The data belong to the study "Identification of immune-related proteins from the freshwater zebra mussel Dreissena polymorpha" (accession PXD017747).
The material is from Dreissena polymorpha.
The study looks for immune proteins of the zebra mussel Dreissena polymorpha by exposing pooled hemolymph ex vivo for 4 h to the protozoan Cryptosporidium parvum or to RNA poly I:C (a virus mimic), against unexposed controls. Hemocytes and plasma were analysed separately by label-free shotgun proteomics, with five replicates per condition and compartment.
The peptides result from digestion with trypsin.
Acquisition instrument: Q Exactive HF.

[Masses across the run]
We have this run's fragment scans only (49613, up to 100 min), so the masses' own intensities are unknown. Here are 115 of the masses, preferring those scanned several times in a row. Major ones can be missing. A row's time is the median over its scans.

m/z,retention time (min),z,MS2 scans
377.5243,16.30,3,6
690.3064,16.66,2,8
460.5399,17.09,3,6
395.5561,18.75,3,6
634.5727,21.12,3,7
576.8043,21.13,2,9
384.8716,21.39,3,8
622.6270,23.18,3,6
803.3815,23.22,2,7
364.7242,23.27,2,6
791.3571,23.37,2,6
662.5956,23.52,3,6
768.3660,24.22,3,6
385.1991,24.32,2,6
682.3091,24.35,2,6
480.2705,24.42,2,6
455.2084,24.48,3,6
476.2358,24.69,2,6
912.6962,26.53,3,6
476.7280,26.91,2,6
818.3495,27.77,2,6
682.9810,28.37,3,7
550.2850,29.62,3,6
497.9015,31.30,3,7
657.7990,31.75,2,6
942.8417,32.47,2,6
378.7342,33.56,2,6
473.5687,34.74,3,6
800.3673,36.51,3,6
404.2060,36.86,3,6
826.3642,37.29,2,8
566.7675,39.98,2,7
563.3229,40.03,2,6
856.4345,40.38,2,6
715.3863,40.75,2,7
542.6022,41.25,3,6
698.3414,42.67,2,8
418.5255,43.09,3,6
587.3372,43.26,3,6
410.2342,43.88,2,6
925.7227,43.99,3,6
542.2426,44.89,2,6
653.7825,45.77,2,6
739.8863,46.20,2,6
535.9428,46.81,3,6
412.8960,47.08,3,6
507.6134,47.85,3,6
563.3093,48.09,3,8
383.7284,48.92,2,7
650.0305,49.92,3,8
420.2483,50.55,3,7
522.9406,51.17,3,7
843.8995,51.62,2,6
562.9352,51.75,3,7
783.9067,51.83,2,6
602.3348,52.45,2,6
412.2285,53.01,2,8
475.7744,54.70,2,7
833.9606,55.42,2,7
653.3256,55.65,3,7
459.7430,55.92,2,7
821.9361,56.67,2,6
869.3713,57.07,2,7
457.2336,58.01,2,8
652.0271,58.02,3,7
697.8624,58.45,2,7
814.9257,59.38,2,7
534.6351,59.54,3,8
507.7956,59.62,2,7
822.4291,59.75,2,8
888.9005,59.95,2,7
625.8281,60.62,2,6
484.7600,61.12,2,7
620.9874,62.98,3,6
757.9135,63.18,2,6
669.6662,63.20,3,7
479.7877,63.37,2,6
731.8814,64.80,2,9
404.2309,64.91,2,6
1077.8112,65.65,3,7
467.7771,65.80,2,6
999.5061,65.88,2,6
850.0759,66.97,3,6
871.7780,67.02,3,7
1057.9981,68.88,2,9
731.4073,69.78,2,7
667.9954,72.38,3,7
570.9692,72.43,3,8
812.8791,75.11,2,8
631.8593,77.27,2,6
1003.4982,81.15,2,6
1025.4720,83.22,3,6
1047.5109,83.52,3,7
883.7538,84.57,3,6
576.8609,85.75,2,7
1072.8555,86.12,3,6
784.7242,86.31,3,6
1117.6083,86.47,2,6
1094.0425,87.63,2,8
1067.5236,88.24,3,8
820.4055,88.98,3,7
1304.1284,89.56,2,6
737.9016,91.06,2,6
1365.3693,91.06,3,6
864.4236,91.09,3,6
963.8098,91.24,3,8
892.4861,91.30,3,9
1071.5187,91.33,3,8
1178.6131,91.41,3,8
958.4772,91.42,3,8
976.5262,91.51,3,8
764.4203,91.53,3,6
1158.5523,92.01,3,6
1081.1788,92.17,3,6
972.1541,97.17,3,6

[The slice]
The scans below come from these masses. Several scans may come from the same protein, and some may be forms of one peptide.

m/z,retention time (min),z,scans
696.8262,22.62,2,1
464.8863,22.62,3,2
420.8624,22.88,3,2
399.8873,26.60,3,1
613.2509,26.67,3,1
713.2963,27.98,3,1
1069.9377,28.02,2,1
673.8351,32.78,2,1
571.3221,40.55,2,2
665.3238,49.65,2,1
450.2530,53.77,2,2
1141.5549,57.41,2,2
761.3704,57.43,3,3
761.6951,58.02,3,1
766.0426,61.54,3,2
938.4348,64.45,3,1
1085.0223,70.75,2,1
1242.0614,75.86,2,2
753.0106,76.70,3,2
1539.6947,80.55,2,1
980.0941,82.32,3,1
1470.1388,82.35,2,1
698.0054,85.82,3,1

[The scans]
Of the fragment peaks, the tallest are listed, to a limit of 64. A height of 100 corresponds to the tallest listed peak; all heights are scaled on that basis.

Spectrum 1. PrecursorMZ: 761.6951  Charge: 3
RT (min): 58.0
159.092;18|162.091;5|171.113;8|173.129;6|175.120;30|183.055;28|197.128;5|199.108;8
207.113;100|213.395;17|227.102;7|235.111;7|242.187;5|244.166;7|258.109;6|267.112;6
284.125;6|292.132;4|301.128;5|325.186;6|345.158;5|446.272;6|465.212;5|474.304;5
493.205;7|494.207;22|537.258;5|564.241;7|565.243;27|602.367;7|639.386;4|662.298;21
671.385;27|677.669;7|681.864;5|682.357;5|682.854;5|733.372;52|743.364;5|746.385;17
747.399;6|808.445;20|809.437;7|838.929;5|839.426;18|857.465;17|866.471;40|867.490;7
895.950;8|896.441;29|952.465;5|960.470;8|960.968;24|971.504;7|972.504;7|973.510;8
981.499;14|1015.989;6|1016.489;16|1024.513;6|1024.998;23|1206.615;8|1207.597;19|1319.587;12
Call: SFQENWQRPEN[Deamidated]TYQSVIR (0.98)
From: Sushi, von Willebrand factor type A, EGF and pentraxin domain-containing protein 1 (DPMN_153624, A0A9D4J685)
Explained peaks:
159.092;18 immonium W|162.091;5 ?|171.113;8 ?|173.129;6 ?|175.120;30 y1|183.055;28 ?|197.128;5 ?|199.108;8 PE-CO internal
207.113;100 a2|213.395;17 ?|227.102;7 PE internal|235.111;7 b2|242.187;5 ?|244.166;7 ?|258.109;6 QE internal|267.112;6 ?
284.125;6 ?|292.132;4 YQ internal|301.128;5 ?|325.186;6 ?|345.158;5 b3-H2O|446.272;6 ?|465.212;5 ?|474.304;5 y4
493.205;7 ?|494.207;22 ?|537.258;5 ?|564.241;7 ?|565.243;27 ?|602.367;7 y5|639.386;4 ?|662.298;21 ?
671.385;27 ?|677.669;7 ?|681.864;5 ?|682.357;5 y11(2+)|682.854;5 y11(2+)+i|733.372;52 ?|743.364;5 ?|746.385;17 y12(2+)
747.399;6 ?|808.445;20 ?|809.437;7 ?|838.929;5 ?|839.426;18 y13(2+)|857.465;17 ?|866.471;40 y7|867.490;7 ?
895.950;8 ?|896.441;29 y14(2+)|952.465;5 y15-NH3(2+)|960.470;8 ?|960.968;24 y15(2+)|971.504;7 ?|972.504;7 ?|973.510;8 ?
981.499;14 y8|1015.989;6 y16-H2O(2+)|1016.489;16 y16-NH3(2+)|1024.513;6 ?|1024.998;23 y16(2+)|1206.615;8 ?|1207.597;19 y10|1319.587;12 ?

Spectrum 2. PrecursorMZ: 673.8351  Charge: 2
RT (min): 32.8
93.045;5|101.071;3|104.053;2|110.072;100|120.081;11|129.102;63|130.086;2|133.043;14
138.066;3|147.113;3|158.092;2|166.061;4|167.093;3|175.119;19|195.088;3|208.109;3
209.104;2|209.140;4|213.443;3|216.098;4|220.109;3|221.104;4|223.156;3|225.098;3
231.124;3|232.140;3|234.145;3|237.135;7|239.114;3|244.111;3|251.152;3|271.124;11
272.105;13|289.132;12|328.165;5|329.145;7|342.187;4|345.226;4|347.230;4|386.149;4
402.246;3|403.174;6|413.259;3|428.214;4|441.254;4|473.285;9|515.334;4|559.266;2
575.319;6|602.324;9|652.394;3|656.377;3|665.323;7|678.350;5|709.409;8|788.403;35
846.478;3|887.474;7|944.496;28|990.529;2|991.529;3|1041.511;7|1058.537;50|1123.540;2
Call: C[Carbamidomethyl]KNGVWEQAVR (0.99)
From: Sushi, von Willebrand factor type A, EGF and pentraxin domain-containing protein 1 (DPMN_153624, A0A9D4J685)
Explained peaks:
93.045;5 ?|101.071;3 immonium Q|104.053;2 ?|110.072;100 ?|120.081;11 ?|129.102;63 ?|130.086;2 ?|133.043;14 a1
138.066;3 ?|147.113;3 ?|158.092;2 y1-NH3|166.061;4 ?|167.093;3 ?|175.119;19 y1|195.088;3 ?|208.109;3 ?
209.104;2 ?|209.140;4 ?|213.443;3 ?|216.098;4 ?|220.109;3 ?|221.104;4 ?|223.156;3 ?|225.098;3 ?
231.124;3 ?|232.140;3 ?|234.145;3 ?|237.135;7 ?|239.114;3 ?|244.111;3 ?|251.152;3 ?|271.124;11 b2-H2O
272.105;13 b2-NH3|289.132;12 b2|328.165;5 ?|329.145;7 EQA internal|342.187;4 ?|345.226;4 y3|347.230;4 ?|386.149;4 b3-NH3
402.246;3 ?|403.174;6 b3|413.259;3 ?|428.214;4 EQAV internal|441.254;4 ?|473.285;9 y4|515.334;4 ?|559.266;2 b5
575.319;6 ?|602.324;9 y5|652.394;3 ?|656.377;3 ?|665.323;7 prec-NH3(2+)|678.350;5 ?|709.409;8 ?|788.403;35 y6
846.478;3 ?|887.474;7 y7|944.496;28 y8|990.529;2 ?|991.529;3 ?|1041.511;7 y9-NH3|1058.537;50 y9|1123.540;2 ?

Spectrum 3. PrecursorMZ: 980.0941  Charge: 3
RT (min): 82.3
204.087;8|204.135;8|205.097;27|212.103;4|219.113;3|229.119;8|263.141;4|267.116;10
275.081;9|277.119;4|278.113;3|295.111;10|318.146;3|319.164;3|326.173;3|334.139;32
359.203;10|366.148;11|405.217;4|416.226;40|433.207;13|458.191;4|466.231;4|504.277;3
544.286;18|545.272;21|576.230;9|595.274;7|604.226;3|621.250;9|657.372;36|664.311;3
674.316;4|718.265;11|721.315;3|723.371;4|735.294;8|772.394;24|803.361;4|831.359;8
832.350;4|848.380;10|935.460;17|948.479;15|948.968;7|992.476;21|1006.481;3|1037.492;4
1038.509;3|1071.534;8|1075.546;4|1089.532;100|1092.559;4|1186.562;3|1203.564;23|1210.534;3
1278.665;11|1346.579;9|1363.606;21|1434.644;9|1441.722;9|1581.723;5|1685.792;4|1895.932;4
Call: LDDNYNIGSFAM[Oxidation]FAC[Carbamidomethyl]NPGYDLQGPSR (0.99)
From: Sushi, von Willebrand factor type A, EGF and pentraxin domain-containing protein 1 (DPMN_153624, A0A9D4J685)
Explained peaks:
204.087;8 ?|204.135;8 ?|205.097;27 ?|212.103;4 NP internal|219.113;3 FA internal|229.119;8 b2|263.141;4 ?|267.116;10 M[Oxidation]F-CO internal
275.081;9 C[Carbamidomethyl]N internal|277.119;4 ?|278.113;3 NY internal|295.111;10 M[Oxidation]F internal|318.146;3 PGY internal|319.164;3 ?|326.173;3 ?|334.139;32 ?
359.203;10 y3|366.148;11 FAM[Oxidation] internal|405.217;4 ?|416.226;40 y4|433.207;13 ?|458.191;4 b4|466.231;4 ?|504.277;3 ?
544.286;18 y5|545.272;21 y10(2+)|576.230;9 ?|595.274;7 ?|604.226;3 b5-NH3|621.250;9 b5|657.372;36 y6|664.311;3 ?
674.316;4 PGYDLQ internal|718.265;11 b6-NH3|721.315;3 ?|723.371;4 ?|735.294;8 b6|772.394;24 y7|803.361;4 ?|831.359;8 b7-NH3
832.350;4 ?|848.380;10 b7|935.460;17 y8|948.479;15 ?|948.968;7 ?|992.476;21 y9|1006.481;3 ?|1037.492;4 ?
1038.509;3 ?|1071.534;8 y10-H2O|1075.546;4 ?|1089.532;100 y10|1092.559;4 ?|1186.562;3 y11-NH3|1203.564;23 y11|1210.534;3 b11
1278.665;11 ?|1346.579;9 y12-NH3|1363.606;21 y12|1434.644;9 y13|1441.722;9 ?|1581.723;5 y14|1685.792;4 ?|1895.932;4 ?

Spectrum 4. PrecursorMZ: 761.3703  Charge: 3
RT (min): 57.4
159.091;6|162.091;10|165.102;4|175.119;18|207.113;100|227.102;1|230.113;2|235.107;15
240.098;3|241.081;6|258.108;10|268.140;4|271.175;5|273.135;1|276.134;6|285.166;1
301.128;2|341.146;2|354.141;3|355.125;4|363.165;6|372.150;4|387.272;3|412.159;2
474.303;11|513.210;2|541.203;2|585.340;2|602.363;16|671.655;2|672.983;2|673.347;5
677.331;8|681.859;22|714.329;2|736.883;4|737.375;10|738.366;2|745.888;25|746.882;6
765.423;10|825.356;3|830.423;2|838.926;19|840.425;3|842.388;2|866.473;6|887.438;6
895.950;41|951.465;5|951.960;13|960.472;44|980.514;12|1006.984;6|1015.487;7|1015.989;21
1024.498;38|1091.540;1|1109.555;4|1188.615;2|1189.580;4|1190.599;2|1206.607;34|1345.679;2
Compared with scan 1, the neutral mass is about 0.97 Da lighter. Shared peaks include scan 1's b2, y1, y4, y5 and y7. Shifted by that mass, divided by the ion's charge: that scan's y8 to 980.514, y10 to 1206.607, y11(2+) to 681.859, y12(2+) to 745.888, y13(2+) to 838.926.
Call: SFQENWQRPENTYQSVIR (0.99)
From: Sushi, von Willebrand factor type A, EGF and pentraxin domain-containing protein 1 (DPMN_153624, A0A9D4J685)
Explained peaks:
159.091;6 immonium W|162.091;10 ?|165.102;4 ?|175.119;18 y1|207.113;100 a2|227.102;1 PE internal|230.113;2 QE-CO internal|235.107;15 b2
240.098;3 QE-H2O internal|241.081;6 ?|258.108;10 QE internal|268.140;4 ?|271.175;5 y2-NH3|273.135;1 NW-CO internal|276.134;6 FQ internal|285.166;1 QR internal
301.128;2 NW internal|341.146;2 PEN internal|354.141;3 QEN-H2O internal|355.125;4 ?|363.165;6 b3|372.150;4 QEN internal|387.272;3 y3|412.159;2 ?
474.303;11 y4|513.210;2 ?|541.203;2 ?|585.340;2 y5-NH3|602.363;16 y5|671.655;2 ?|672.983;2 ?|673.347;5 y11-NH3(2+)
677.331;8 ?|681.859;22 y11(2+)|714.329;2 ?|736.883;4 y12-H2O(2+)|737.375;10 y12-NH3(2+)|738.366;2 ?|745.888;25 y12(2+)|746.882;6 ?
765.423;10 y6|825.356;3 ?|830.423;2 ?|838.926;19 y13(2+)|840.425;3 ?|842.388;2 ?|866.473;6 y7|887.438;6 y14-NH3(2+)
895.950;41 y14(2+)|951.465;5 y15-H2O(2+)|951.960;13 y15-NH3(2+)|960.472;44 y15(2+)|980.514;12 y8|1006.984;6 ?|1015.487;7 y16-H2O(2+)|1015.989;21 y16-NH3(2+)
1024.498;38 y16(2+)|1091.540;1 y9-H2O|1109.555;4 y9|1188.615;2 ?|1189.580;4 y10-NH3|1190.599;2 ?|1206.607;34 y10|1345.679;2 y11-NH3

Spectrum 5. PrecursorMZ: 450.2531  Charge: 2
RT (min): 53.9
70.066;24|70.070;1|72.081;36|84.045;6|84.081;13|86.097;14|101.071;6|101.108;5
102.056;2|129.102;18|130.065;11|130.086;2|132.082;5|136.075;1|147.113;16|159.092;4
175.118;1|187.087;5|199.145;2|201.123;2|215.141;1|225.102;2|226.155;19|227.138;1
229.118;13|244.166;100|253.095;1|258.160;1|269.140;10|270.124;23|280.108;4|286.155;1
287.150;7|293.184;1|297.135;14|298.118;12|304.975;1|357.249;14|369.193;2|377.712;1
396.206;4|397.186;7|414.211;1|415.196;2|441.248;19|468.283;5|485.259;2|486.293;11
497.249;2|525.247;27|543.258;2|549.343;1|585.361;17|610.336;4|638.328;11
Call: QWVEIPK (0.99)
From: Sushi, von Willebrand factor type A, EGF and pentraxin domain-containing protein 1 (DPMN_153624, A0A9D4J685)
Explained peaks:
70.066;24 immonium P|70.070;1 ?|72.081;36 immonium V|84.045;6 immonium E-H2O|84.081;13 immonium K-NH3|86.097;14 immonium L/I|101.071;6 a1|101.108;5 immonium K
102.056;2 immonium E|129.102;18 y1-H2O|130.065;11 ?|130.086;2 y1-NH3|132.082;5 ?|136.075;1 ?|147.113;16 y1|159.092;4 immonium W
175.118;1 ?|187.087;5 ?|199.145;2 ?|201.123;2 VE-CO internal|215.141;1 ?|225.102;2 ?|226.155;19 y2-H2O|227.138;1 y2-NH3
229.118;13 VE internal|244.166;100 y2|253.095;1 ?|258.160;1 WV-CO internal|269.140;10 ?|270.124;23 ?|280.108;4 ?|286.155;1 WV internal
287.150;7 a2|293.184;1 y5(2+)|297.135;14 b2-H2O|298.118;12 b2-NH3|304.975;1 ?|357.249;14 y3|369.193;2 ?|377.712;1 y6-NH3(2+)
396.206;4 b3-H2O|397.186;7 b3-NH3|414.211;1 b3|415.196;2 WVE internal|441.248;19 prec-H2O(2+)|468.283;5 y4-H2O|485.259;2 ?|486.293;11 y4
497.249;2 ?|525.247;27 b4-H2O|543.258;2 b4|549.343;1 ?|585.361;17 y5|610.336;4 ?|638.328;11 b5-H2O

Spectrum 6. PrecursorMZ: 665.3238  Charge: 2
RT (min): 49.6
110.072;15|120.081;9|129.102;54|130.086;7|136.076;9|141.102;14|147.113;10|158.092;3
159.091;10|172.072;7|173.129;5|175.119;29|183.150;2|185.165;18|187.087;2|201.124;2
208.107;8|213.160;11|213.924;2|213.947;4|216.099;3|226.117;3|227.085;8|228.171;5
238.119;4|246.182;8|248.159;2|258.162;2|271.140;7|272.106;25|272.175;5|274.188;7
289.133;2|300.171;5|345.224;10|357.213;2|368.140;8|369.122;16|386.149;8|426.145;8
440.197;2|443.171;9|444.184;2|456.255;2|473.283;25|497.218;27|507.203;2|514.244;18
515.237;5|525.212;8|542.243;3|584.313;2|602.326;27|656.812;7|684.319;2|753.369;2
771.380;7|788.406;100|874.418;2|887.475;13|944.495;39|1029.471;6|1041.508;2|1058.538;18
Compared with scan 2, the neutral mass is about 17.02 Da lighter. Shared peaks include that scan's y1, y3, y4, y5, y6, y7, y8 and y9. Moved by the same mass: that scan's b2 to 272.106, b3 to 386.149, b5 to 542.243.
Call: C[Pyro-carbamidomethyl]KNGVWEQAVR (0.75); alternatively something unlisted (0.25)
From: Sushi, von Willebrand factor type A, EGF and pentraxin domain-containing protein 1 (DPMN_153624, A0A9D4J685), if the peptide is right
Explained peaks:
110.072;15 ?|120.081;9 ?|129.102;54 ?|130.086;7 ?|136.076;9 ?|141.102;14 ?|147.113;10 ?|158.092;3 y1-NH3
159.091;10 immonium W|172.072;7 NG internal|173.129;5 ?|175.119;29 y1|183.150;2 ?|185.165;18 ?|187.087;2 ?|201.124;2 ?
208.107;8 ?|213.160;11 ?|213.924;2 ?|213.947;4 ?|216.099;3 ?|226.117;3 ?|227.085;8 ?|228.171;5 ?
238.119;4 ?|246.182;8 ?|248.159;2 ?|258.162;2 ?|271.140;7 NGV internal|272.106;25 b2|272.175;5 ?|274.188;7 y2
289.133;2 ?|300.171;5 ?|345.224;10 y3|357.213;2 ?|368.140;8 b3-H2O|369.122;16 b3-NH3|386.149;8 b3|426.145;8 b4-NH3
440.197;2 ?|443.171;9 b4|444.184;2 WEQ internal|456.255;2 y4-NH3|473.283;25 y4|497.218;27 ?|507.203;2 ?|514.244;18 a5
515.237;5 ?|525.212;8 b5-NH3|542.243;3 b5|584.313;2 y5-H2O|602.326;27 y5|656.812;7 prec-NH3(2+)|684.319;2 ?|753.369;2 ?
771.380;7 y6-NH3|788.406;100 y6|874.418;2 ?|887.475;13 y7|944.495;39 y8|1029.471;6 ?|1041.508;2 y9-NH3|1058.538;18 y9

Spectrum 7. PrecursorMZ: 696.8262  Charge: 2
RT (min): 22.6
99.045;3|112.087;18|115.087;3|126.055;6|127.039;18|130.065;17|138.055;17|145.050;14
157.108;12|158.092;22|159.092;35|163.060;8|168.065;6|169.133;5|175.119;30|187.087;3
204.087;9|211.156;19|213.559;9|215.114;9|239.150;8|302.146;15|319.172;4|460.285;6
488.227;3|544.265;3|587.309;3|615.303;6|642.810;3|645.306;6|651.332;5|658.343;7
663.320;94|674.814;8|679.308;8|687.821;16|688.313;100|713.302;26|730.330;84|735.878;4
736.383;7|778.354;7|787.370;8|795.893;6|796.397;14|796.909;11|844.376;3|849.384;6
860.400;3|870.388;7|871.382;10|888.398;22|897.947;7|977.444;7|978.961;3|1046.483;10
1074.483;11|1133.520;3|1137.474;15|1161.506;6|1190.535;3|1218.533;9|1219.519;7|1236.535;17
Call: RVC[Carbamidomethyl]QADGTWSGR (0.99)
From: Sushi, von Willebrand factor type A, EGF and pentraxin domain-containing protein 1 (DPMN_153624, A0A9D4J685)
Explained peaks:
99.045;3 ?|112.087;18 immonium R-NH3|115.087;3 ?|126.055;6 ?|127.039;18 ?|130.065;17 ?|138.055;17 ?|145.050;14 ?
157.108;12 y1-H2O|158.092;22 y1-NH3|159.092;35 immonium W|163.060;8 ?|168.065;6 ?|169.133;5 ?|175.119;30 y1|187.087;3 ?
204.087;9 ?|211.156;19 ?|213.559;9 ?|215.114;9 y2-NH3|239.150;8 b2-NH3|302.146;15 y3-NH3|319.172;4 y3|460.285;6 ?
488.227;3 y4-NH3|544.265;3 b4|587.309;3 a5|615.303;6 b5|642.810;3 ?|645.306;6 y6-H2O|651.332;5 ?|658.343;7 ?
663.320;94 y6|674.814;8 ?|679.308;8 ?|687.821;16 prec-H2O(2+)|688.313;100 prec-NH3(2+)|713.302;26 b6-NH3|730.330;84 b6|735.878;4 ?
736.383;7 ?|778.354;7 y7|787.370;8 ?|795.893;6 ?|796.397;14 ?|796.909;11 ?|844.376;3 ?|849.384;6 y8
860.400;3 a8|870.388;7 b8-H2O|871.382;10 ?|888.398;22 b8|897.947;7 ?|977.444;7 y9|978.961;3 ?|1046.483;10 a9
1074.483;11 b9|1133.520;3 a10|1137.474;15 y10|1161.506;6 b10|1190.535;3 a11|1218.533;9 b11|1219.519;7 y11-NH3|1236.535;17 y11

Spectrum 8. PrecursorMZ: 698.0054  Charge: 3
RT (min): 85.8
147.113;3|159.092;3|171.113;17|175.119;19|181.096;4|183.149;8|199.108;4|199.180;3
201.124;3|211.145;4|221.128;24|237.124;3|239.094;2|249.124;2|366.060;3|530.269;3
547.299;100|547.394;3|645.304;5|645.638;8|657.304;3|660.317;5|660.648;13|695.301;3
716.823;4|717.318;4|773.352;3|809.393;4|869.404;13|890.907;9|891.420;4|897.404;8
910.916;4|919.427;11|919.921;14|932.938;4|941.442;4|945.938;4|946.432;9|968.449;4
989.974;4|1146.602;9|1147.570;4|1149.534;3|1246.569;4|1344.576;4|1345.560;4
Call: IPTYLEQGLTLYDPFQR, carrying a calcium ion in place of two protons (+37.947 Da) at an undetermined site (0.40); alternatively something unlisted (0.60)
From: a variant or close relative of Sushi, von Willebrand factor type A, EGF and pentraxin domain-containing protein 1 (DPMN_153624, A0A9D4J685), if the peptide is right
Explained peaks:
147.113;3 ?|159.092;3 ?|171.113;17 GL internal|175.119;19 y1|181.096;4 PT-H2O internal|183.149;8 a2|199.108;4 PT internal|199.180;3 ?
201.124;3 ?|211.145;4 b2|221.128;24 ?|237.124;3 ?|239.094;2 ?|249.124;2 ?|366.060;3 ?|530.269;3 y4-NH3
547.299;100 y4|547.394;3 ?|645.304;5 y5-NH3|645.638;8 ?|657.304;3 ?|660.317;5 y16(3+)|660.648;13 ?|695.301;3 ?
716.823;4 ?|717.318;4 ?|773.352;3 ?|809.393;4 y13(2+)|869.404;13 ?|890.907;9 y14(2+)|891.420;4 ?|897.404;8 ?
910.916;4 ?|919.427;11 ?|919.921;14 ?|932.938;4 y15-NH3(2+)|941.442;4 y15(2+)|945.938;4 ?|946.432;9 ?|968.449;4 ?
989.974;4 y16(2+)|1146.602;9 ?|1147.570;4 ?|1149.534;3 ?|1246.569;4 ?|1344.576;4 ?|1345.560;4 ?

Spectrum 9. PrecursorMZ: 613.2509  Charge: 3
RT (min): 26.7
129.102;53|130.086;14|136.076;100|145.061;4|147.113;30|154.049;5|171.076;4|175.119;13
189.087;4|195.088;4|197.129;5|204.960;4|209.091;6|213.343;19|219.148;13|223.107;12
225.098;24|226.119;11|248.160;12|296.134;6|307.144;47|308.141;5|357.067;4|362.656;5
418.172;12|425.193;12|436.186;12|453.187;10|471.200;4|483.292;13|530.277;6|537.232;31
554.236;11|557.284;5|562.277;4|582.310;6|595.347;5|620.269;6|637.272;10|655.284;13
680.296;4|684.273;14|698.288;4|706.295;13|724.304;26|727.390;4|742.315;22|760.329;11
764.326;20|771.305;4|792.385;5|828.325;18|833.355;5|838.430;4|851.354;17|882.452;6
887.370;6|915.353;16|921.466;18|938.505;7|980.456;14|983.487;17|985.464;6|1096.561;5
Call: EGFHTTSYSGSM[Oxidation]TEC[Carbamidomethyl]K (0.99)
From: Sushi, von Willebrand factor type A, EGF and pentraxin domain-containing protein 1 (DPMN_153624, A0A9D4J685)
Explained peaks:
129.102;53 y1-H2O|130.086;14 y1-NH3|136.076;100 immonium Y|145.061;4 SG internal|147.113;30 y1|154.049;5 ?|171.076;4 TS-H2O internal|175.119;13 ?
189.087;4 TS internal|195.088;4 ?|197.129;5 ?|204.960;4 ?|209.091;6 ?|213.343;19 ?|219.148;13 ?|223.107;12 ?
225.098;24 ?|226.119;11 ?|248.160;12 ?|296.134;6 ?|307.144;47 y2|308.141;5 ?|357.067;4 ?|362.656;5 ?
418.172;12 y3-H2O|425.193;12 ?|436.186;12 y3|453.187;10 b4-H2O|471.200;4 b4|483.292;13 ?|530.277;6 ?|537.232;31 y4
554.236;11 b5-H2O|557.284;5 ?|562.277;4 ?|582.310;6 ?|595.347;5 ?|620.269;6 y5-CH4SO|637.272;10 ?|655.284;13 b6-H2O
680.296;4 ?|684.273;14 y5|698.288;4 ?|706.295;13 ?|724.304;26 ?|727.390;4 ?|742.315;22 b7-H2O|760.329;11 b7
764.326;20 y7-CH4SO|771.305;4 y6|792.385;5 ?|828.325;18 y7|833.355;5 ?|838.430;4 ?|851.354;17 y8-CH4SO|882.452;6 ?
887.370;6 ?|915.353;16 y8|921.466;18 ?|938.505;7 ?|980.456;14 ?|983.487;17 ?|985.464;6 ?|1096.561;5 ?

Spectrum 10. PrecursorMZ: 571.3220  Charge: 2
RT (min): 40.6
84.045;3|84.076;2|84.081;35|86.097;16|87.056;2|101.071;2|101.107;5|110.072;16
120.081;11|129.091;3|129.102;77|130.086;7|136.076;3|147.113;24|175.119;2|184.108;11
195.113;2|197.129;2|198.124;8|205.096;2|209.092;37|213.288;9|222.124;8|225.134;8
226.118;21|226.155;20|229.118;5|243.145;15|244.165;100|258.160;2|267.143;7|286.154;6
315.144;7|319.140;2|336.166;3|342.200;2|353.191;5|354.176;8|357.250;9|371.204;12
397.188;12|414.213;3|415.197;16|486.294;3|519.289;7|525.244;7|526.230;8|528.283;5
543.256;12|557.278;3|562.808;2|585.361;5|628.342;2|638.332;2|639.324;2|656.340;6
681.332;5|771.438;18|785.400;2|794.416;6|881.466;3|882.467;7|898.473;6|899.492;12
Against scan 5, this peptide measures about 242.14 Da heavier. Recurring here: that scan's y1, y2, y3, y4 and y5. Shifted by that mass: that scan's b3 to 656.340 (b5 here), b4 to 785.400 (b6 here).
Call: NKQWVEIPK (0.99)
From: Sushi, von Willebrand factor type A, EGF and pentraxin domain-containing protein 1 (DPMN_153624, A0A9D4J685)
Explained peaks:
84.045;3 immonium E-H2O|84.076;2 ?|84.081;35 immonium K-NH3|86.097;16 immonium L/I|87.056;2 a1|101.071;2 immonium Q|101.107;5 immonium K|110.072;16 ?
120.081;11 ?|129.091;3 ?|129.102;77 y1-H2O|130.086;7 y1-NH3|136.076;3 ?|147.113;24 y1|175.119;2 ?|184.108;11 ?
195.113;2 ?|197.129;2 ?|198.124;8 ?|205.096;2 ?|209.092;37 ?|213.288;9 ?|222.124;8 ?|225.134;8 b2-H2O
226.118;21 b2-NH3|226.155;20 y2-H2O|229.118;5 VE internal|243.145;15 b2|244.165;100 y2|258.160;2 WV-CO internal|267.143;7 ?|286.154;6 WV internal
315.144;7 QW internal|319.140;2 ?|336.166;3 ?|342.200;2 VEI internal|353.191;5 b3-H2O|354.176;8 b3-NH3|357.250;9 y3|371.204;12 b3
397.188;12 WVE-H2O internal|414.213;3 QWV internal|415.197;16 WVE internal|486.294;3 y4|519.289;7 ?|525.244;7 ?|526.230;8 ?|528.283;5 WVEI internal
543.256;12 QWVE internal|557.278;3 b4|562.808;2 prec-NH3(2+)|585.361;5 y5|628.342;2 ?|638.332;2 b5-H2O|639.324;2 b5-NH3|656.340;6 b5
681.332;5 ?|771.438;18 y6|785.400;2 b6|794.416;6 ?|881.466;3 b7-NH3|882.467;7 y7-NH3|898.473;6 b7|899.492;12 y7

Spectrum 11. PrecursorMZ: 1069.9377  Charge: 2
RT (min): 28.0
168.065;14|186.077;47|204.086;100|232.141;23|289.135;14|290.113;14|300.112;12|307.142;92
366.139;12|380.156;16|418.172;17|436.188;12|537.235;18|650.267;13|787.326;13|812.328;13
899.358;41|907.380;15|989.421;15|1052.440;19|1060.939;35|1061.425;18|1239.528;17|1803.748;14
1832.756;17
Call: C[Carbamidomethyl]REGFHTTSYSGSMTEC[Carbamidomethyl]K as its M+1 isotope (0.90)
From: Sushi, von Willebrand factor type A, EGF and pentraxin domain-containing protein 1 (DPMN_153624, A0A9D4J685)
Explained peaks:
168.065;14 ?|186.077;47 ?|204.086;100 ?|232.141;23 ?|289.135;14 y2-H2O|290.113;14 y2-NH3|300.112;12 b2-NH3|307.142;92 y2
366.139;12 ?|380.156;16 ?|418.172;17 y3-H2O|436.188;12 y3|537.235;18 y4|650.267;13 b5|787.326;13 b6|812.328;13 y7
899.358;41 y8|907.380;15 b16-H2O(2+)|989.421;15 b8|1052.440;19 ?|1060.939;35 prec-NH3(2+)|1061.425;18 ?|1239.528;17 b10|1803.748;14 y16-H2O
1832.756;17 ?

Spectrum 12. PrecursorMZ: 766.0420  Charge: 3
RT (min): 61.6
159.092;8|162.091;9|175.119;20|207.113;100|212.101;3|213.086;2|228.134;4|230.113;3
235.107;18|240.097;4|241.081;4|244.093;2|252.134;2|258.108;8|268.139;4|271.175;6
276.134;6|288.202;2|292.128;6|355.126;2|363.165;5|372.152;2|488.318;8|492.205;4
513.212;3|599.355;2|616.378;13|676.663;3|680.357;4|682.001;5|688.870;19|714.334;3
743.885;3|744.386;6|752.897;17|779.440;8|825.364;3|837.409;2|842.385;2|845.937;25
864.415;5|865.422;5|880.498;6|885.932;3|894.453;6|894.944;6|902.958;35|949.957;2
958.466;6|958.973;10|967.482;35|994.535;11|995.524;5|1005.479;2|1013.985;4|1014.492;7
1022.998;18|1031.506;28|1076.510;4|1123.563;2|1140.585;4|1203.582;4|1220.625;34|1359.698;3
Call: unknown

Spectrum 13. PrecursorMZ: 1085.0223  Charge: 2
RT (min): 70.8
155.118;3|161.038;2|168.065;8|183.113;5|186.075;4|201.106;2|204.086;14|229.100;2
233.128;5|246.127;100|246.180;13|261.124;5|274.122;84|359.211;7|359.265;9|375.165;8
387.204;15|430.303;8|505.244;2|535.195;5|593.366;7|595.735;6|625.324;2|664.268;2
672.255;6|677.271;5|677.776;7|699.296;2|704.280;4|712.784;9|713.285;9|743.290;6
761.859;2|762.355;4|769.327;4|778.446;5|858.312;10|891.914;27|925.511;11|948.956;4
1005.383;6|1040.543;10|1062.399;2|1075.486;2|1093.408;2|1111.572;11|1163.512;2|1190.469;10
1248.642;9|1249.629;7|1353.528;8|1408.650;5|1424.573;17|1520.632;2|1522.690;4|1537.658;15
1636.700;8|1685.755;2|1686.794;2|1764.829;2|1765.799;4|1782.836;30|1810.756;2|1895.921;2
Call: C[Carbamidomethyl]IIPYNC[Carbamidomethyl]HADFGQYALVK (0.99)
From: Sushi, von Willebrand factor type A, EGF and pentraxin domain-containing protein 1 (DPMN_153624, A0A9D4J685)
Explained peaks:
155.118;3 ?|161.038;2 ?|168.065;8 ?|183.113;5 ?|186.075;4 ?|201.106;2 ?|204.086;14 ?|229.100;2 ?
233.128;5 PY-CO internal|246.127;100 a2|246.180;13 y2|261.124;5 PY internal|274.122;84 b2|359.211;7 a3|359.265;9 y3|375.165;8 PYN internal
387.204;15 b3|430.303;8 y4|505.244;2 ?|535.195;5 PYNC[Carbamidomethyl] internal|593.366;7 y5|595.735;6 ?|625.324;2 ?|664.268;2 ?
672.255;6 PYNC[Carbamidomethyl]H internal|677.271;5 ?|677.776;7 ?|699.296;2 ?|704.280;4 ?|712.784;9 ?|713.285;9 ?|743.290;6 PYNC[Carbamidomethyl]HA internal
761.859;2 y13(2+)|762.355;4 ?|769.327;4 ?|778.446;5 y7|858.312;10 ?|891.914;27 y15(2+)|925.511;11 y8|948.956;4 ?
1005.383;6 ?|1040.543;10 y9|1062.399;2 ?|1075.486;2 ?|1093.408;2 ?|1111.572;11 y10|1163.512;2 ?|1190.469;10 ?
1248.642;9 y11|1249.629;7 ?|1353.528;8 ?|1408.650;5 y12|1424.573;17 ?|1520.632;2 ?|1522.690;4 y13|1537.658;15 ?
1636.700;8 ?|1685.755;2 y14|1686.794;2 ?|1764.829;2 y15-H2O|1765.799;4 y15-NH3|1782.836;30 y15|1810.756;2 b15|1895.921;2 y16

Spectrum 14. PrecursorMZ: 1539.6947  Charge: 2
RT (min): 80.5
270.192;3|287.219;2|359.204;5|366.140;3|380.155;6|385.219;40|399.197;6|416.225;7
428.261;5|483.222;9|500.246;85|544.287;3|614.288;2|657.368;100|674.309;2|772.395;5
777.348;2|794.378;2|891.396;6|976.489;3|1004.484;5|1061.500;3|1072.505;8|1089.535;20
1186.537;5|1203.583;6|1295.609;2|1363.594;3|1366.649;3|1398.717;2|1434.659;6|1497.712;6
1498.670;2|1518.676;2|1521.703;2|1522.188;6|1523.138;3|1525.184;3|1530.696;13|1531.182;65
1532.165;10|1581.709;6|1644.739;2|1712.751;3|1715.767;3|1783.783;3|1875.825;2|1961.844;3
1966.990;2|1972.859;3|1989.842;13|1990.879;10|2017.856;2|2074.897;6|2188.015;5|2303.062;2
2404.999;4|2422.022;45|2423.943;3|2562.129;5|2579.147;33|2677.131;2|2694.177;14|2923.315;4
Against scan 3, this peptide measures about 140.11 Da heavier. Shared peaks include scan 3's y5, y6, y7, y10, y11, y12, y13 and y14.
Call: RLDDNYNIGSFAMFAC[Carbamidomethyl]NPGYDLQGPSR (0.99)
From: Sushi, von Willebrand factor type A, EGF and pentraxin domain-containing protein 1 (DPMN_153624, A0A9D4J685)
Explained peaks:
270.192;3 b2|287.219;2 ?|359.204;5 y3|366.140;3 ?|380.155;6 ?|385.219;40 b3|399.197;6 y4-NH3|416.225;7 y4
428.261;5 ?|483.222;9 b4-NH3|500.246;85 b4|544.287;3 y5|614.288;2 b5|657.368;100 y6|674.309;2 ?|772.395;5 y7
777.348;2 b6|794.378;2 ?|891.396;6 b7|976.489;3 a8|1004.484;5 b8|1061.500;3 b9|1072.505;8 y10-NH3|1089.535;20 y10
1186.537;5 y11-NH3|1203.583;6 y11|1295.609;2 b11|1363.594;3 y12|1366.649;3 b12|1398.717;2 ?|1434.659;6 y13|1497.712;6 ?
1498.670;2 ?|1518.676;2 ?|1521.703;2 ?|1522.188;6 ?|1523.138;3 ?|1525.184;3 ?|1530.696;13 prec-H2O(2+)|1531.182;65 prec-NH3(2+)
1532.165;10 ?|1581.709;6 y14|1644.739;2 b14|1712.751;3 y15|1715.767;3 b15|1783.783;3 y16|1875.825;2 b16|1961.844;3 ?
1966.990;2 ?|1972.859;3 b17-NH3|1989.842;13 b17|1990.879;10 ?|2017.856;2 y18|2074.897;6 y19|2188.015;5 y20|2303.062;2 ?
2404.999;4 b21-NH3|2422.022;45 b21|2423.943;3 ?|2562.129;5 y23-NH3|2579.147;33 y23|2677.131;2 y24-NH3|2694.177;14 y24|2923.315;4 ?

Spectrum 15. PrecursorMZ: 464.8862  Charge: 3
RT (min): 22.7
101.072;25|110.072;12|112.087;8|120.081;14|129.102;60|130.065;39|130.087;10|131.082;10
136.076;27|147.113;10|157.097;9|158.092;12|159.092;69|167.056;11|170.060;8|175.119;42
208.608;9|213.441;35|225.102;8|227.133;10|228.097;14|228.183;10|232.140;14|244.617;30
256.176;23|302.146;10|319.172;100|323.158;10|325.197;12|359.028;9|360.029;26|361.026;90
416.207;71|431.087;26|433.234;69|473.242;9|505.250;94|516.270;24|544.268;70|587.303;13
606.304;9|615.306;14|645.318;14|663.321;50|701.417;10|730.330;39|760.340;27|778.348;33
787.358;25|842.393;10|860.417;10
The same neutral mass as scan 7, in a different charge state and at about the same time. The peaks in common include that scan's b4, b5, b6, y1, y3, y6 and y7.
Call: RVC[Carbamidomethyl]QADGTWSGR (0.99)
From: Sushi, von Willebrand factor type A, EGF and pentraxin domain-containing protein 1 (DPMN_153624, A0A9D4J685)
Explained peaks:
101.072;25 immonium Q|110.072;12 ?|112.087;8 immonium R-NH3|120.081;14 b2-NH3(2+)|129.102;60 ?|130.065;39 ?|130.087;10 ?|131.082;10 ?
136.076;27 ?|147.113;10 ?|157.097;9 ?|158.092;12 y1-NH3|159.092;69 immonium W|167.056;11 ?|170.060;8 ?|175.119;42 y1
208.608;9 b3(2+)|213.441;35 ?|225.102;8 ?|227.133;10 ?|228.097;14 ?|228.183;10 a2|232.140;14 y2|244.617;30 y4-NH3(2+)
256.176;23 b2|302.146;10 y3-NH3|319.172;100 y3|323.158;10 y6-H2O(2+)|325.197;12 ?|359.028;9 ?|360.029;26 ?|361.026;90 ?
416.207;71 b3|431.087;26 ?|433.234;69 ?|473.242;9 ?|505.250;94 y4|516.270;24 a4|544.268;70 b4|587.303;13 ?
606.304;9 y5|615.306;14 b5|645.318;14 y6-H2O|663.321;50 y6|701.417;10 ?|730.330;39 b6|760.340;27 y7-H2O|778.348;33 y7
787.358;25 b7|842.393;10 ?|860.417;10 ?

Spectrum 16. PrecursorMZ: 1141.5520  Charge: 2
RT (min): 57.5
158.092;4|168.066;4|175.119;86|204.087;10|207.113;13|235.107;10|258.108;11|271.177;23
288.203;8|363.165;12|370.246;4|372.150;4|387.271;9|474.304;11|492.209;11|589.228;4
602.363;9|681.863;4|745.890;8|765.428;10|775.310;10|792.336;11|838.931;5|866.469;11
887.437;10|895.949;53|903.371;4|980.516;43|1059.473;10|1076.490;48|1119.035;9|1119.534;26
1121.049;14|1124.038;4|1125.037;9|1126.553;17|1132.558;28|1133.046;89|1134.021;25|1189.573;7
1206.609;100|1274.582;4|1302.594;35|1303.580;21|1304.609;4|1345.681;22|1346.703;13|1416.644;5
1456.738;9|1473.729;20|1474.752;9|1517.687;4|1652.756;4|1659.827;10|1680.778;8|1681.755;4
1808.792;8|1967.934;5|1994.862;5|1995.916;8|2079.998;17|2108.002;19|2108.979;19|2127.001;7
The same neutral mass as scan 4, in a different charge state and at about the same time. Recurring here: scan 4's y6, y7, y8, y10, y11(2+), y12(2+), y13(2+) and y14(2+).
Call: SFQENWQRPENTYQSVIR (0.99)
From: Sushi, von Willebrand factor type A, EGF and pentraxin domain-containing protein 1 (DPMN_153624, A0A9D4J685)
Explained peaks:
158.092;4 y1-NH3|168.066;4 ?|175.119;86 y1|204.087;10 ?|207.113;13 a2|235.107;10 b2|258.108;11 QE internal|271.177;23 y2-NH3
288.203;8 y2|363.165;12 b3|370.246;4 y3-NH3|372.150;4 QEN internal|387.271;9 y3|474.304;11 y4|492.209;11 b4|589.228;4 b5-NH3
602.363;9 y5|681.863;4 y11(2+)|745.890;8 y12(2+)|765.428;10 y6|775.310;10 b6-NH3|792.336;11 b6|838.931;5 y13(2+)|866.469;11 y7
887.437;10 y14-NH3(2+)|895.949;53 y14(2+)|903.371;4 b7-NH3|980.516;43 y8|1059.473;10 b8-NH3|1076.490;48 b8|1119.035;9 ?|1119.534;26 ?
1121.049;14 ?|1124.038;4 ?|1125.037;9 ?|1126.553;17 ?|1132.558;28 prec-H2O(2+)|1133.046;89 prec-NH3(2+)|1134.021;25 ?|1189.573;7 y10-NH3
1206.609;100 y10|1274.582;4 ?|1302.594;35 b10|1303.580;21 ?|1304.609;4 ?|1345.681;22 y11-NH3|1346.703;13 ?|1416.644;5 b11
1456.738;9 ?|1473.729;20 y12-NH3|1474.752;9 ?|1517.687;4 b12|1652.756;4 ?|1659.827;10 y13-NH3|1680.778;8 ?|1681.755;4 ?
1808.792;8 b14|1967.934;5 ?|1994.862;5 ?|1995.916;8 ?|2079.998;17 a17|2108.002;19 b17|2108.979;19 ?|2127.001;7 ?

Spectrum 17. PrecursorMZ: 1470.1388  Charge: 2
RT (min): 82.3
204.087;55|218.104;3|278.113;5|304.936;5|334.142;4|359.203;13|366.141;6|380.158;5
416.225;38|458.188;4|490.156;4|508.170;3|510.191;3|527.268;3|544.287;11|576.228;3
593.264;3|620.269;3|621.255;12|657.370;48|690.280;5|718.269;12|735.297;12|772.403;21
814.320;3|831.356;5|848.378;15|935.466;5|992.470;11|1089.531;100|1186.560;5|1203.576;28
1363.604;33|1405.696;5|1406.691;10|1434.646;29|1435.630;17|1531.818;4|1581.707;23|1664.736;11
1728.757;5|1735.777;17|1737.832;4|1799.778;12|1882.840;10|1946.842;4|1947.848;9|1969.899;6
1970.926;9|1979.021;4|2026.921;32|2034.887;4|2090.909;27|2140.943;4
Call: LDDNYNIGSFAM[Oxidation]FAC[Carbamidomethyl]NPGYDLQGPSR as its M+1 isotope (0.99)
From: Sushi, von Willebrand factor type A, EGF and pentraxin domain-containing protein 1 (DPMN_153624, A0A9D4J685)
Explained peaks:
204.087;55 ?|218.104;3 ?|278.113;5 NY internal|304.936;5 ?|334.142;4 ?|359.203;13 y3|366.141;6 ?|380.158;5 ?
416.225;38 y4|458.188;4 b4|490.156;4 ?|508.170;3 DDNY internal|510.191;3 ?|527.268;3 y5-NH3|544.287;11 y5|576.228;3 ?
593.264;3 ?|620.269;3 ?|621.255;12 b5|657.370;48 y6|690.280;5 ?|718.269;12 b6-NH3|735.297;12 b6|772.403;21 y7
814.320;3 ?|831.356;5 b7-NH3|848.378;15 b7|935.466;5 y8|992.470;11 y9|1089.531;100 y10|1186.560;5 y11-NH3|1203.576;28 y11
1363.604;33 y12|1405.696;5 ?|1406.691;10 ?|1434.646;29 y13|1435.630;17 ?|1531.818;4 ?|1581.707;23 y14|1664.736;11 ?
1728.757;5 y15|1735.777;17 y16-CH4SO|1737.832;4 ?|1799.778;12 y16|1882.840;10 ?|1946.842;4 b17|1947.848;9 b17+i|1969.899;6 y18-CH4SO
1970.926;9 ?|1979.021;4 ?|2026.921;32 y19-CH4SO|2034.887;4 ?|2090.909;27 y19|2140.943;4 ?

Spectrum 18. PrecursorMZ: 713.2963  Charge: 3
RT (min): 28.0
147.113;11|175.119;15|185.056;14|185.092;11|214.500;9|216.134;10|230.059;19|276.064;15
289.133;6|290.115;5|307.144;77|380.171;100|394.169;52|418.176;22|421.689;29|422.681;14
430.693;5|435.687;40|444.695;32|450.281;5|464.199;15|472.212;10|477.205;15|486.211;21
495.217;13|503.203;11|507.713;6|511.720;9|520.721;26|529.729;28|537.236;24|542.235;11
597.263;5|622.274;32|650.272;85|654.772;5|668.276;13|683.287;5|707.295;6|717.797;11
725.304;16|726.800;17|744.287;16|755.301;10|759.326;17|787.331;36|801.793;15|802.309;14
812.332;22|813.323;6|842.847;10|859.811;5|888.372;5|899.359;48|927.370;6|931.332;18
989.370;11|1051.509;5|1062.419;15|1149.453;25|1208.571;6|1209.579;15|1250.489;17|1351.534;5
Compared with scan 9, the neutral mass is about 300.14 Da heavier. Recurring here: scan 9's y1, y2 and y4.
Call: C[Carbamidomethyl]REGFHTTSYSGSMTEC[Carbamidomethyl]K (0.99)
From: Sushi, von Willebrand factor type A, EGF and pentraxin domain-containing protein 1 (DPMN_153624, A0A9D4J685)
Explained peaks:
147.113;11 y1|175.119;15 ?|185.056;14 ?|185.092;11 ?|214.500;9 ?|216.134;10 ?|230.059;19 ?|276.064;15 ?
289.133;6 y2-H2O|290.115;5 y2-NH3|307.144;77 y2|380.171;100 ?|394.169;52 b6(2+)|418.176;22 y3-H2O|421.689;29 ?|422.681;14 ?
430.693;5 ?|435.687;40 b7-H2O(2+)|444.695;32 b7(2+)|450.281;5 ?|464.199;15 ?|472.212;10 ?|477.205;15 ?|486.211;21 b8-H2O(2+)
495.217;13 b8(2+)|503.203;11 b4|507.713;6 ?|511.720;9 ?|520.721;26 ?|529.729;28 b9-H2O(2+)|537.236;24 y4|542.235;11 ?
597.263;5 ?|622.274;32 a5|650.272;85 b5|654.772;5 b11-H2O(2+)|668.276;13 y5|683.287;5 b12-H2O(2+)|707.295;6 prec-H2O(3+)|717.797;11 ?
725.304;16 ?|726.800;17 b13-H2O(2+)|744.287;16 ?|755.301;10 y6|759.326;17 ?|787.331;36 b6|801.793;15 ?|802.309;14 ?
812.332;22 y7|813.323;6 ?|842.847;10 b15-H2O(2+)|859.811;5 ?|888.372;5 b7|899.359;48 y8|927.370;6 ?|931.332;18 ?
989.370;11 ?|1051.509;5 ?|1062.419;15 y9|1149.453;25 y10|1208.571;6 ?|1209.579;15 ?|1250.489;17 y11|1351.534;5 y12

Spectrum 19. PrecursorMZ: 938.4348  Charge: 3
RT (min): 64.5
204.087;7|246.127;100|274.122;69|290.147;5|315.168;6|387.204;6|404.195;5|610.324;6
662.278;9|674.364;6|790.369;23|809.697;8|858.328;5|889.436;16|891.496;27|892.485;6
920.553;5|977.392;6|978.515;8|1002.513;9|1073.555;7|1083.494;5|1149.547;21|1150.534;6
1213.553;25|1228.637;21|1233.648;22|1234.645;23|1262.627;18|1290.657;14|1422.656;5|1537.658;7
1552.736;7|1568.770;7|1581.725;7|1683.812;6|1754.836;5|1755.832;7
Call: C[Carbamidomethyl]IIPYNC[Carbamidomethyl]HADFGQYALVKNEEDR as its M+1 isotope (0.99)
From: Sushi, von Willebrand factor type A, EGF and pentraxin domain-containing protein 1 (DPMN_153624, A0A9D4J685)
Explained peaks:
204.087;7 ?|246.127;100 a2|274.122;69 b2|290.147;5 y2|315.168;6 ?|387.204;6 b3|404.195;5 ?|610.324;6 ?
662.278;9 y5|674.364;6 ?|790.369;23 y6|809.697;8 ?|858.328;5 ?|889.436;16 y7|891.496;27 ?|892.485;6 ?
920.553;5 ?|977.392;6 ?|978.515;8 ?|1002.513;9 y8|1073.555;7 y9|1083.494;5 y18(2+)|1149.547;21 ?|1150.534;6 ?
1213.553;25 y20(2+)|1228.637;21 ?|1233.648;22 ?|1234.645;23 ?|1262.627;18 ?|1290.657;14 ?|1422.656;5 ?|1537.658;7 ?
1552.736;7 ?|1568.770;7 y13|1581.725;7 ?|1683.812;6 y14|1754.836;5 y15|1755.832;7 y15+i

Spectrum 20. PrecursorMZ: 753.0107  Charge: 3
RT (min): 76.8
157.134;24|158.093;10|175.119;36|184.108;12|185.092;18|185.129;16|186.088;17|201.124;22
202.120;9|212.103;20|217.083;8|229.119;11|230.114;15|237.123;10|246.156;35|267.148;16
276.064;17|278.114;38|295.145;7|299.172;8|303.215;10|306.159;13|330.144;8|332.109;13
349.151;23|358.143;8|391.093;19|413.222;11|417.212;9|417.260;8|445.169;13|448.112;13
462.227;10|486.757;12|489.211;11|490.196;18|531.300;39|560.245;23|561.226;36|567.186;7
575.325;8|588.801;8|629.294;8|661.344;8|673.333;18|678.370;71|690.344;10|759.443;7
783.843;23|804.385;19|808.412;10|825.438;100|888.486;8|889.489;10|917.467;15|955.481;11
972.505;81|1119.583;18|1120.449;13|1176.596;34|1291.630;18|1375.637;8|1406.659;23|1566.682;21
Call: QTYNAIC[Carbamidomethyl]DDGFFFFNNKR (0.99)
From: Sushi, von Willebrand factor type A, EGF and pentraxin domain-containing protein 1 (DPMN_153624, A0A9D4J685)
Explained peaks:
157.134;24 AI-CO internal|158.093;10 y1-NH3|175.119;36 y1|184.108;12 ?|185.092;18 ?|185.129;16 AI internal|186.088;17 NA internal|201.124;22 ?
202.120;9 a2|212.103;20 b2-H2O|217.083;8 ?|229.119;11 ?|230.114;15 b2|237.123;10 ?|246.156;35 ?|267.148;16 FF-CO internal
276.064;17 C[Carbamidomethyl]D internal|278.114;38 YN internal|295.145;7 FF internal|299.172;8 NAI internal|303.215;10 y2|306.159;13 ?|330.144;8 ?|332.109;13 ?
349.151;23 YNA internal|358.143;8 ?|391.093;19 C[Carbamidomethyl]DD internal|413.222;11 y6(2+)|417.212;9 ?|417.260;8 y3|445.169;13 ?|448.112;13 C[Carbamidomethyl]DDG internal
462.227;10 ?|486.757;12 y7(2+)|489.211;11 b4-H2O|490.196;18 b4-NH3|531.300;39 y4|560.245;23 b5-H2O|561.226;36 b5-NH3|567.186;7 ?
575.325;8 ?|588.801;8 y9(2+)|629.294;8 ?|661.344;8 y5-NH3|673.333;18 b6-H2O|678.370;71 y5|690.344;10 ?|759.443;7 ?
783.843;23 y12(2+)|804.385;19 ?|808.412;10 y6-NH3|825.438;100 y6|888.486;8 ?|889.489;10 ?|917.467;15 ?|955.481;11 y7-NH3
972.505;81 y7|1119.583;18 y8|1120.449;13 ?|1176.596;34 y9|1291.630;18 y10|1375.637;8 ?|1406.659;23 y11|1566.682;21 y12

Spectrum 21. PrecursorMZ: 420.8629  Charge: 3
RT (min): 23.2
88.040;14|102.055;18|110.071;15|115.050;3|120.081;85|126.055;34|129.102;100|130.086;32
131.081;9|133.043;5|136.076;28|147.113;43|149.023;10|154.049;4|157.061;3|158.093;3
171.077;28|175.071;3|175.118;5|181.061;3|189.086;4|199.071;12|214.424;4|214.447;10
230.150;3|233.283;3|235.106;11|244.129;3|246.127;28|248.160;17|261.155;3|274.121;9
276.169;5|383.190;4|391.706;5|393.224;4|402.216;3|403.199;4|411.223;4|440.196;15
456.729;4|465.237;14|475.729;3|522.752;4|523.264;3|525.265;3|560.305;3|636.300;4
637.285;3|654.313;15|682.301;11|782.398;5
Call: ESDFKENYTK (0.99)
From: Sushi, von Willebrand factor type A, EGF and pentraxin domain-containing protein 1 (DPMN_153624, A0A9D4J685)
Explained peaks:
88.040;14 immonium D|102.055;18 a1|110.071;15 ?|115.050;3 ?|120.081;85 immonium F|126.055;34 ?|129.102;100 y1-H2O|130.086;32 y1-NH3
131.081;9 ?|133.043;5 ?|136.076;28 immonium Y|147.113;43 y1|149.023;10 ?|154.049;4 ?|157.061;3 ?|158.093;3 ?
171.077;28 ?|175.071;3 ?|175.118;5 ?|181.061;3 ?|189.086;4 a2|199.071;12 b2-H2O|214.424;4 ?|214.447;10 ?
230.150;3 y2-H2O|233.283;3 ?|235.106;11 ?|244.129;3 ?|246.127;28 ?|248.160;17 y2|261.155;3 ?|274.121;9 ?
276.169;5 FK internal|383.190;4 y6-NH3(2+)|391.706;5 y6(2+)|393.224;4 ?|402.216;3 ?|403.199;4 ?|411.223;4 y3|440.196;15 ?
456.729;4 y7-NH3(2+)|465.237;14 y7(2+)|475.729;3 ?|522.752;4 y8(2+)|523.264;3 ?|525.265;3 y4|560.305;3 ?|636.300;4 y5-H2O
637.285;3 y5-NH3|654.313;15 y5|682.301;11 ?|782.398;5 y6

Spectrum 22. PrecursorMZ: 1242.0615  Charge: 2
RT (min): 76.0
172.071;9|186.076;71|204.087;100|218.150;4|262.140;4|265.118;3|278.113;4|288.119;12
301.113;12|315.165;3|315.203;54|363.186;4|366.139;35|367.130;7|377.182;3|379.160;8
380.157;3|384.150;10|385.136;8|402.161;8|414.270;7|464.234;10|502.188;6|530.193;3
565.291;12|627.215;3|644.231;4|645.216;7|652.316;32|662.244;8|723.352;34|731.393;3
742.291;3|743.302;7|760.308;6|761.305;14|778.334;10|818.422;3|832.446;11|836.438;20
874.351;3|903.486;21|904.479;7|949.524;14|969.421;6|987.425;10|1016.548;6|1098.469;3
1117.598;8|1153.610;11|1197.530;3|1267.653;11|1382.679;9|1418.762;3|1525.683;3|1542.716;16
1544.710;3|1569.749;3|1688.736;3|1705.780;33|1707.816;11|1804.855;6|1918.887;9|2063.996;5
Call: NGETYNVYC[Carbamidomethyl]DNGFLLASTTTDK (0.99)
From: Sushi, von Willebrand factor type A, EGF and pentraxin domain-containing protein 1 (DPMN_153624, A0A9D4J685)
Explained peaks:
172.071;9 b2|186.076;71 ?|204.087;100 ?|218.150;4 ?|262.140;4 y2|265.118;3 TY internal|278.113;4 YN internal|288.119;12 GET internal
301.113;12 b3|315.165;3 ?|315.203;54 ?|363.186;4 y3|366.139;35 ?|367.130;7 ?|377.182;3 YNV internal|379.160;8 TYN internal
380.157;3 ?|384.150;10 b4-H2O|385.136;8 b4-NH3|402.161;8 b4|414.270;7 ?|464.234;10 y4|502.188;6 ?|530.193;3 ?
565.291;12 y5|627.215;3 ?|644.231;4 ?|645.216;7 ?|652.316;32 y6|662.244;8 b6-NH3|723.352;34 y7|731.393;3 ?
742.291;3 ?|743.302;7 ?|760.308;6 ?|761.305;14 b7-NH3|778.334;10 b7|818.422;3 y8-H2O|832.446;11 ?|836.438;20 y8
874.351;3 ?|903.486;21 ?|904.479;7 ?|949.524;14 y9|969.421;6 ?|987.425;10 ?|1016.548;6 ?|1098.469;3 ?
1117.598;8 ?|1153.610;11 y11|1197.530;3 ?|1267.653;11 y12|1382.679;9 y13|1418.762;3 ?|1525.683;3 y14-NH3|1542.716;16 y14
1544.710;3 ?|1569.749;3 ?|1688.736;3 y15-NH3|1705.780;33 y15|1707.816;11 ?|1804.855;6 y16|1918.887;9 y17|2063.996;5 ?

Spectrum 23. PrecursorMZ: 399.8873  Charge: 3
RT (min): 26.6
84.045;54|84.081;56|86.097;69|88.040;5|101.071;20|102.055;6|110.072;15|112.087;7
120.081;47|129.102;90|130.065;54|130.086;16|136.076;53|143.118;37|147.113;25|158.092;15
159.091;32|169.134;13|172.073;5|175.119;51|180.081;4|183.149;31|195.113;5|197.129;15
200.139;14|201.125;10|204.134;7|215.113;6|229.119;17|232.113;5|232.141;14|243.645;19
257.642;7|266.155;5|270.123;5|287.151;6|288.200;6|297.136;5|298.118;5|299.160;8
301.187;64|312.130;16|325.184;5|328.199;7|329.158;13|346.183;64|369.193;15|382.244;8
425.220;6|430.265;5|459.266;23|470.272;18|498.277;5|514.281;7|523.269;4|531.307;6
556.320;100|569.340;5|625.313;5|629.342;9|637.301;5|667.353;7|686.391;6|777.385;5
Call: AKQWQPINGR (0.99)
From: Sushi, von Willebrand factor type A, EGF and pentraxin domain-containing protein 1 (DPMN_153624, A0A9D4J685)
Explained peaks:
84.045;54 immonium Q-NH3|84.081;56 immonium K-NH3|86.097;69 immonium L/I|88.040;5 ?|101.071;20 immonium Q|102.055;6 ?|110.072;15 ?|112.087;7 immonium R-NH3
120.081;47 ?|129.102;90 ?|130.065;54 ?|130.086;16 ?|136.076;53 ?|143.118;37 ?|147.113;25 ?|158.092;15 y1-NH3
159.091;32 immonium W|169.134;13 ?|172.073;5 ?|175.119;51 y1|180.081;4 ?|183.149;31 ?|195.113;5 ?|197.129;15 ?
200.139;14 b2|201.125;10 ?|204.134;7 ?|215.113;6 y2-NH3|229.119;17 ?|232.113;5 ?|232.141;14 y2|243.645;19 ?
257.642;7 b4(2+)|266.155;5 ?|270.123;5 ?|287.151;6 ?|288.200;6 ?|297.136;5 ?|298.118;5 ?|299.160;8 ?
301.187;64 ?|312.130;16 ?|325.184;5 ?|328.199;7 b3|329.158;13 y3-NH3|346.183;64 y3|369.193;15 ?|382.244;8 ?
425.220;6 ?|430.265;5 ?|459.266;23 y4|470.272;18 ?|498.277;5 ?|514.281;7 b4|523.269;4 ?|531.307;6 ?
556.320;100 y5|569.340;5 ?|625.313;5 b5-NH3|629.342;9 ?|637.301;5 ?|667.353;7 y6-NH3|686.391;6 ?|777.385;5 ?

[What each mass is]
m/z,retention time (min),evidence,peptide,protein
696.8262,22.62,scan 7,RVC[Carbamidomethyl]QADGTWSGR,"Sushi, von Willebrand factor type A, EGF and pentraxin domain-containing protein 1 (A0A9D4J685)"
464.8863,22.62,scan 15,RVC[Carbamidomethyl]QADGTWSGR,"Sushi, von Willebrand factor type A, EGF and pentraxin domain-containing protein 1 (A0A9D4J685)"
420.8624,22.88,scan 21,ESDFKENYTK,"Sushi, von Willebrand factor type A, EGF and pentraxin domain-containing protein 1 (A0A9D4J685)"
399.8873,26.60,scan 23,AKQWQPINGR,"Sushi, von Willebrand factor type A, EGF and pentraxin domain-containing protein 1 (A0A9D4J685)"
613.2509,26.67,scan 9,EGFHTTSYSGSM[Oxidation]TEC[Carbamidomethyl]K,"Sushi, von Willebrand factor type A, EGF and pentraxin domain-containing protein 1 (A0A9D4J685)"
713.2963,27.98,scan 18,C[Carbamidomethyl]REGFHTTSYSGSMTEC[Carbamidomethyl]K,"Sushi, von Willebrand factor type A, EGF and pentraxin domain-containing protein 1 (A0A9D4J685)"
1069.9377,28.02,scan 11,C[Carbamidomethyl]REGFHTTSYSGSMTEC[Carbamidomethyl]K as its M+1 isotope,"Sushi, von Willebrand factor type A, EGF and pentraxin domain-containing protein 1 (A0A9D4J685)"
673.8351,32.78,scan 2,C[Carbamidomethyl]KNGVWEQAVR,"Sushi, von Willebrand factor type A, EGF and pentraxin domain-containing protein 1 (A0A9D4J685)"
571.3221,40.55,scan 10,NKQWVEIPK,"Sushi, von Willebrand factor type A, EGF and pentraxin domain-containing protein 1 (A0A9D4J685)"
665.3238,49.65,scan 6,C[Pyro-carbamidomethyl]KNGVWEQAVR (uncertain),"Sushi, von Willebrand factor type A, EGF and pentraxin domain-containing protein 1 (A0A9D4J685), if the peptide is right"
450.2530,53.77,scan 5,QWVEIPK,"Sushi, von Willebrand factor type A, EGF and pentraxin domain-containing protein 1 (A0A9D4J685)"
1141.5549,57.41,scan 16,SFQENWQRPENTYQSVIR,"Sushi, von Willebrand factor type A, EGF and pentraxin domain-containing protein 1 (A0A9D4J685)"
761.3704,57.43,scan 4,SFQENWQRPENTYQSVIR,"Sushi, von Willebrand factor type A, EGF and pentraxin domain-containing protein 1 (A0A9D4J685)"
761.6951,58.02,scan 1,SFQENWQRPEN[Deamidated]TYQSVIR,"Sushi, von Willebrand factor type A, EGF and pentraxin domain-containing protein 1 (A0A9D4J685)"
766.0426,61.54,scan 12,unassigned,-
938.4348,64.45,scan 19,C[Carbamidomethyl]IIPYNC[Carbamidomethyl]HADFGQYALVKNEEDR as its M+1 isotope,"Sushi, von Willebrand factor type A, EGF and pentraxin domain-containing protein 1 (A0A9D4J685)"
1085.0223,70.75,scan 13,C[Carbamidomethyl]IIPYNC[Carbamidomethyl]HADFGQYALVK,"Sushi, von Willebrand factor type A, EGF and pentraxin domain-containing protein 1 (A0A9D4J685)"
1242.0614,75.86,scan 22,NGETYNVYC[Carbamidomethyl]DNGFLLASTTTDK,"Sushi, von Willebrand factor type A, EGF and pentraxin domain-containing protein 1 (A0A9D4J685)"
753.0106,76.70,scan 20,QTYNAIC[Carbamidomethyl]DDGFFFFNNKR,"Sushi, von Willebrand factor type A, EGF and pentraxin domain-containing protein 1 (A0A9D4J685)"
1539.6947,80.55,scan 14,RLDDNYNIGSFAMFAC[Carbamidomethyl]NPGYDLQGPSR,"Sushi, von Willebrand factor type A, EGF and pentraxin domain-containing protein 1 (A0A9D4J685)"
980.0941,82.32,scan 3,LDDNYNIGSFAM[Oxidation]FAC[Carbamidomethyl]NPGYDLQGPSR,"Sushi, von Willebrand factor type A, EGF and pentraxin domain-containing protein 1 (A0A9D4J685)"
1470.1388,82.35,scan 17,LDDNYNIGSFAM[Oxidation]FAC[Carbamidomethyl]NPGYDLQGPSR as its M+1 isotope,"Sushi, von Willebrand factor type A, EGF and pentraxin domain-containing protein 1 (A0A9D4J685)"
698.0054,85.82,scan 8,"IPTYLEQGLTLYDPFQR and a calcium ion in place of two protons (+37.947 Da), position not fixed by the fragments (only a guess)","a variant or close relative of Sushi, von Willebrand factor type A, EGF and pentraxin domain-containing protein 1 (A0A9D4J685), if the peptide is right"

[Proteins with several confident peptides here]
- Scans 1, 2, 3, 4, 5, 7, 9, 10, 11, 13, 14, 15, 16, 17, 18, 19, 20, 21, 22 and 23: 15 peptides of Sushi, von Willebrand factor type A, EGF and pentraxin domain-containing protein 1 (DPMN_153624, A0A9D4J685). These scans cover residues 51-68, 95-121, 154-171, 188-199, 251-259, 282-303, 340-349, 439-456, 521-530, 576-598 and 701-711 of its 1313 residues. Scans 6 and 8 may belong here too.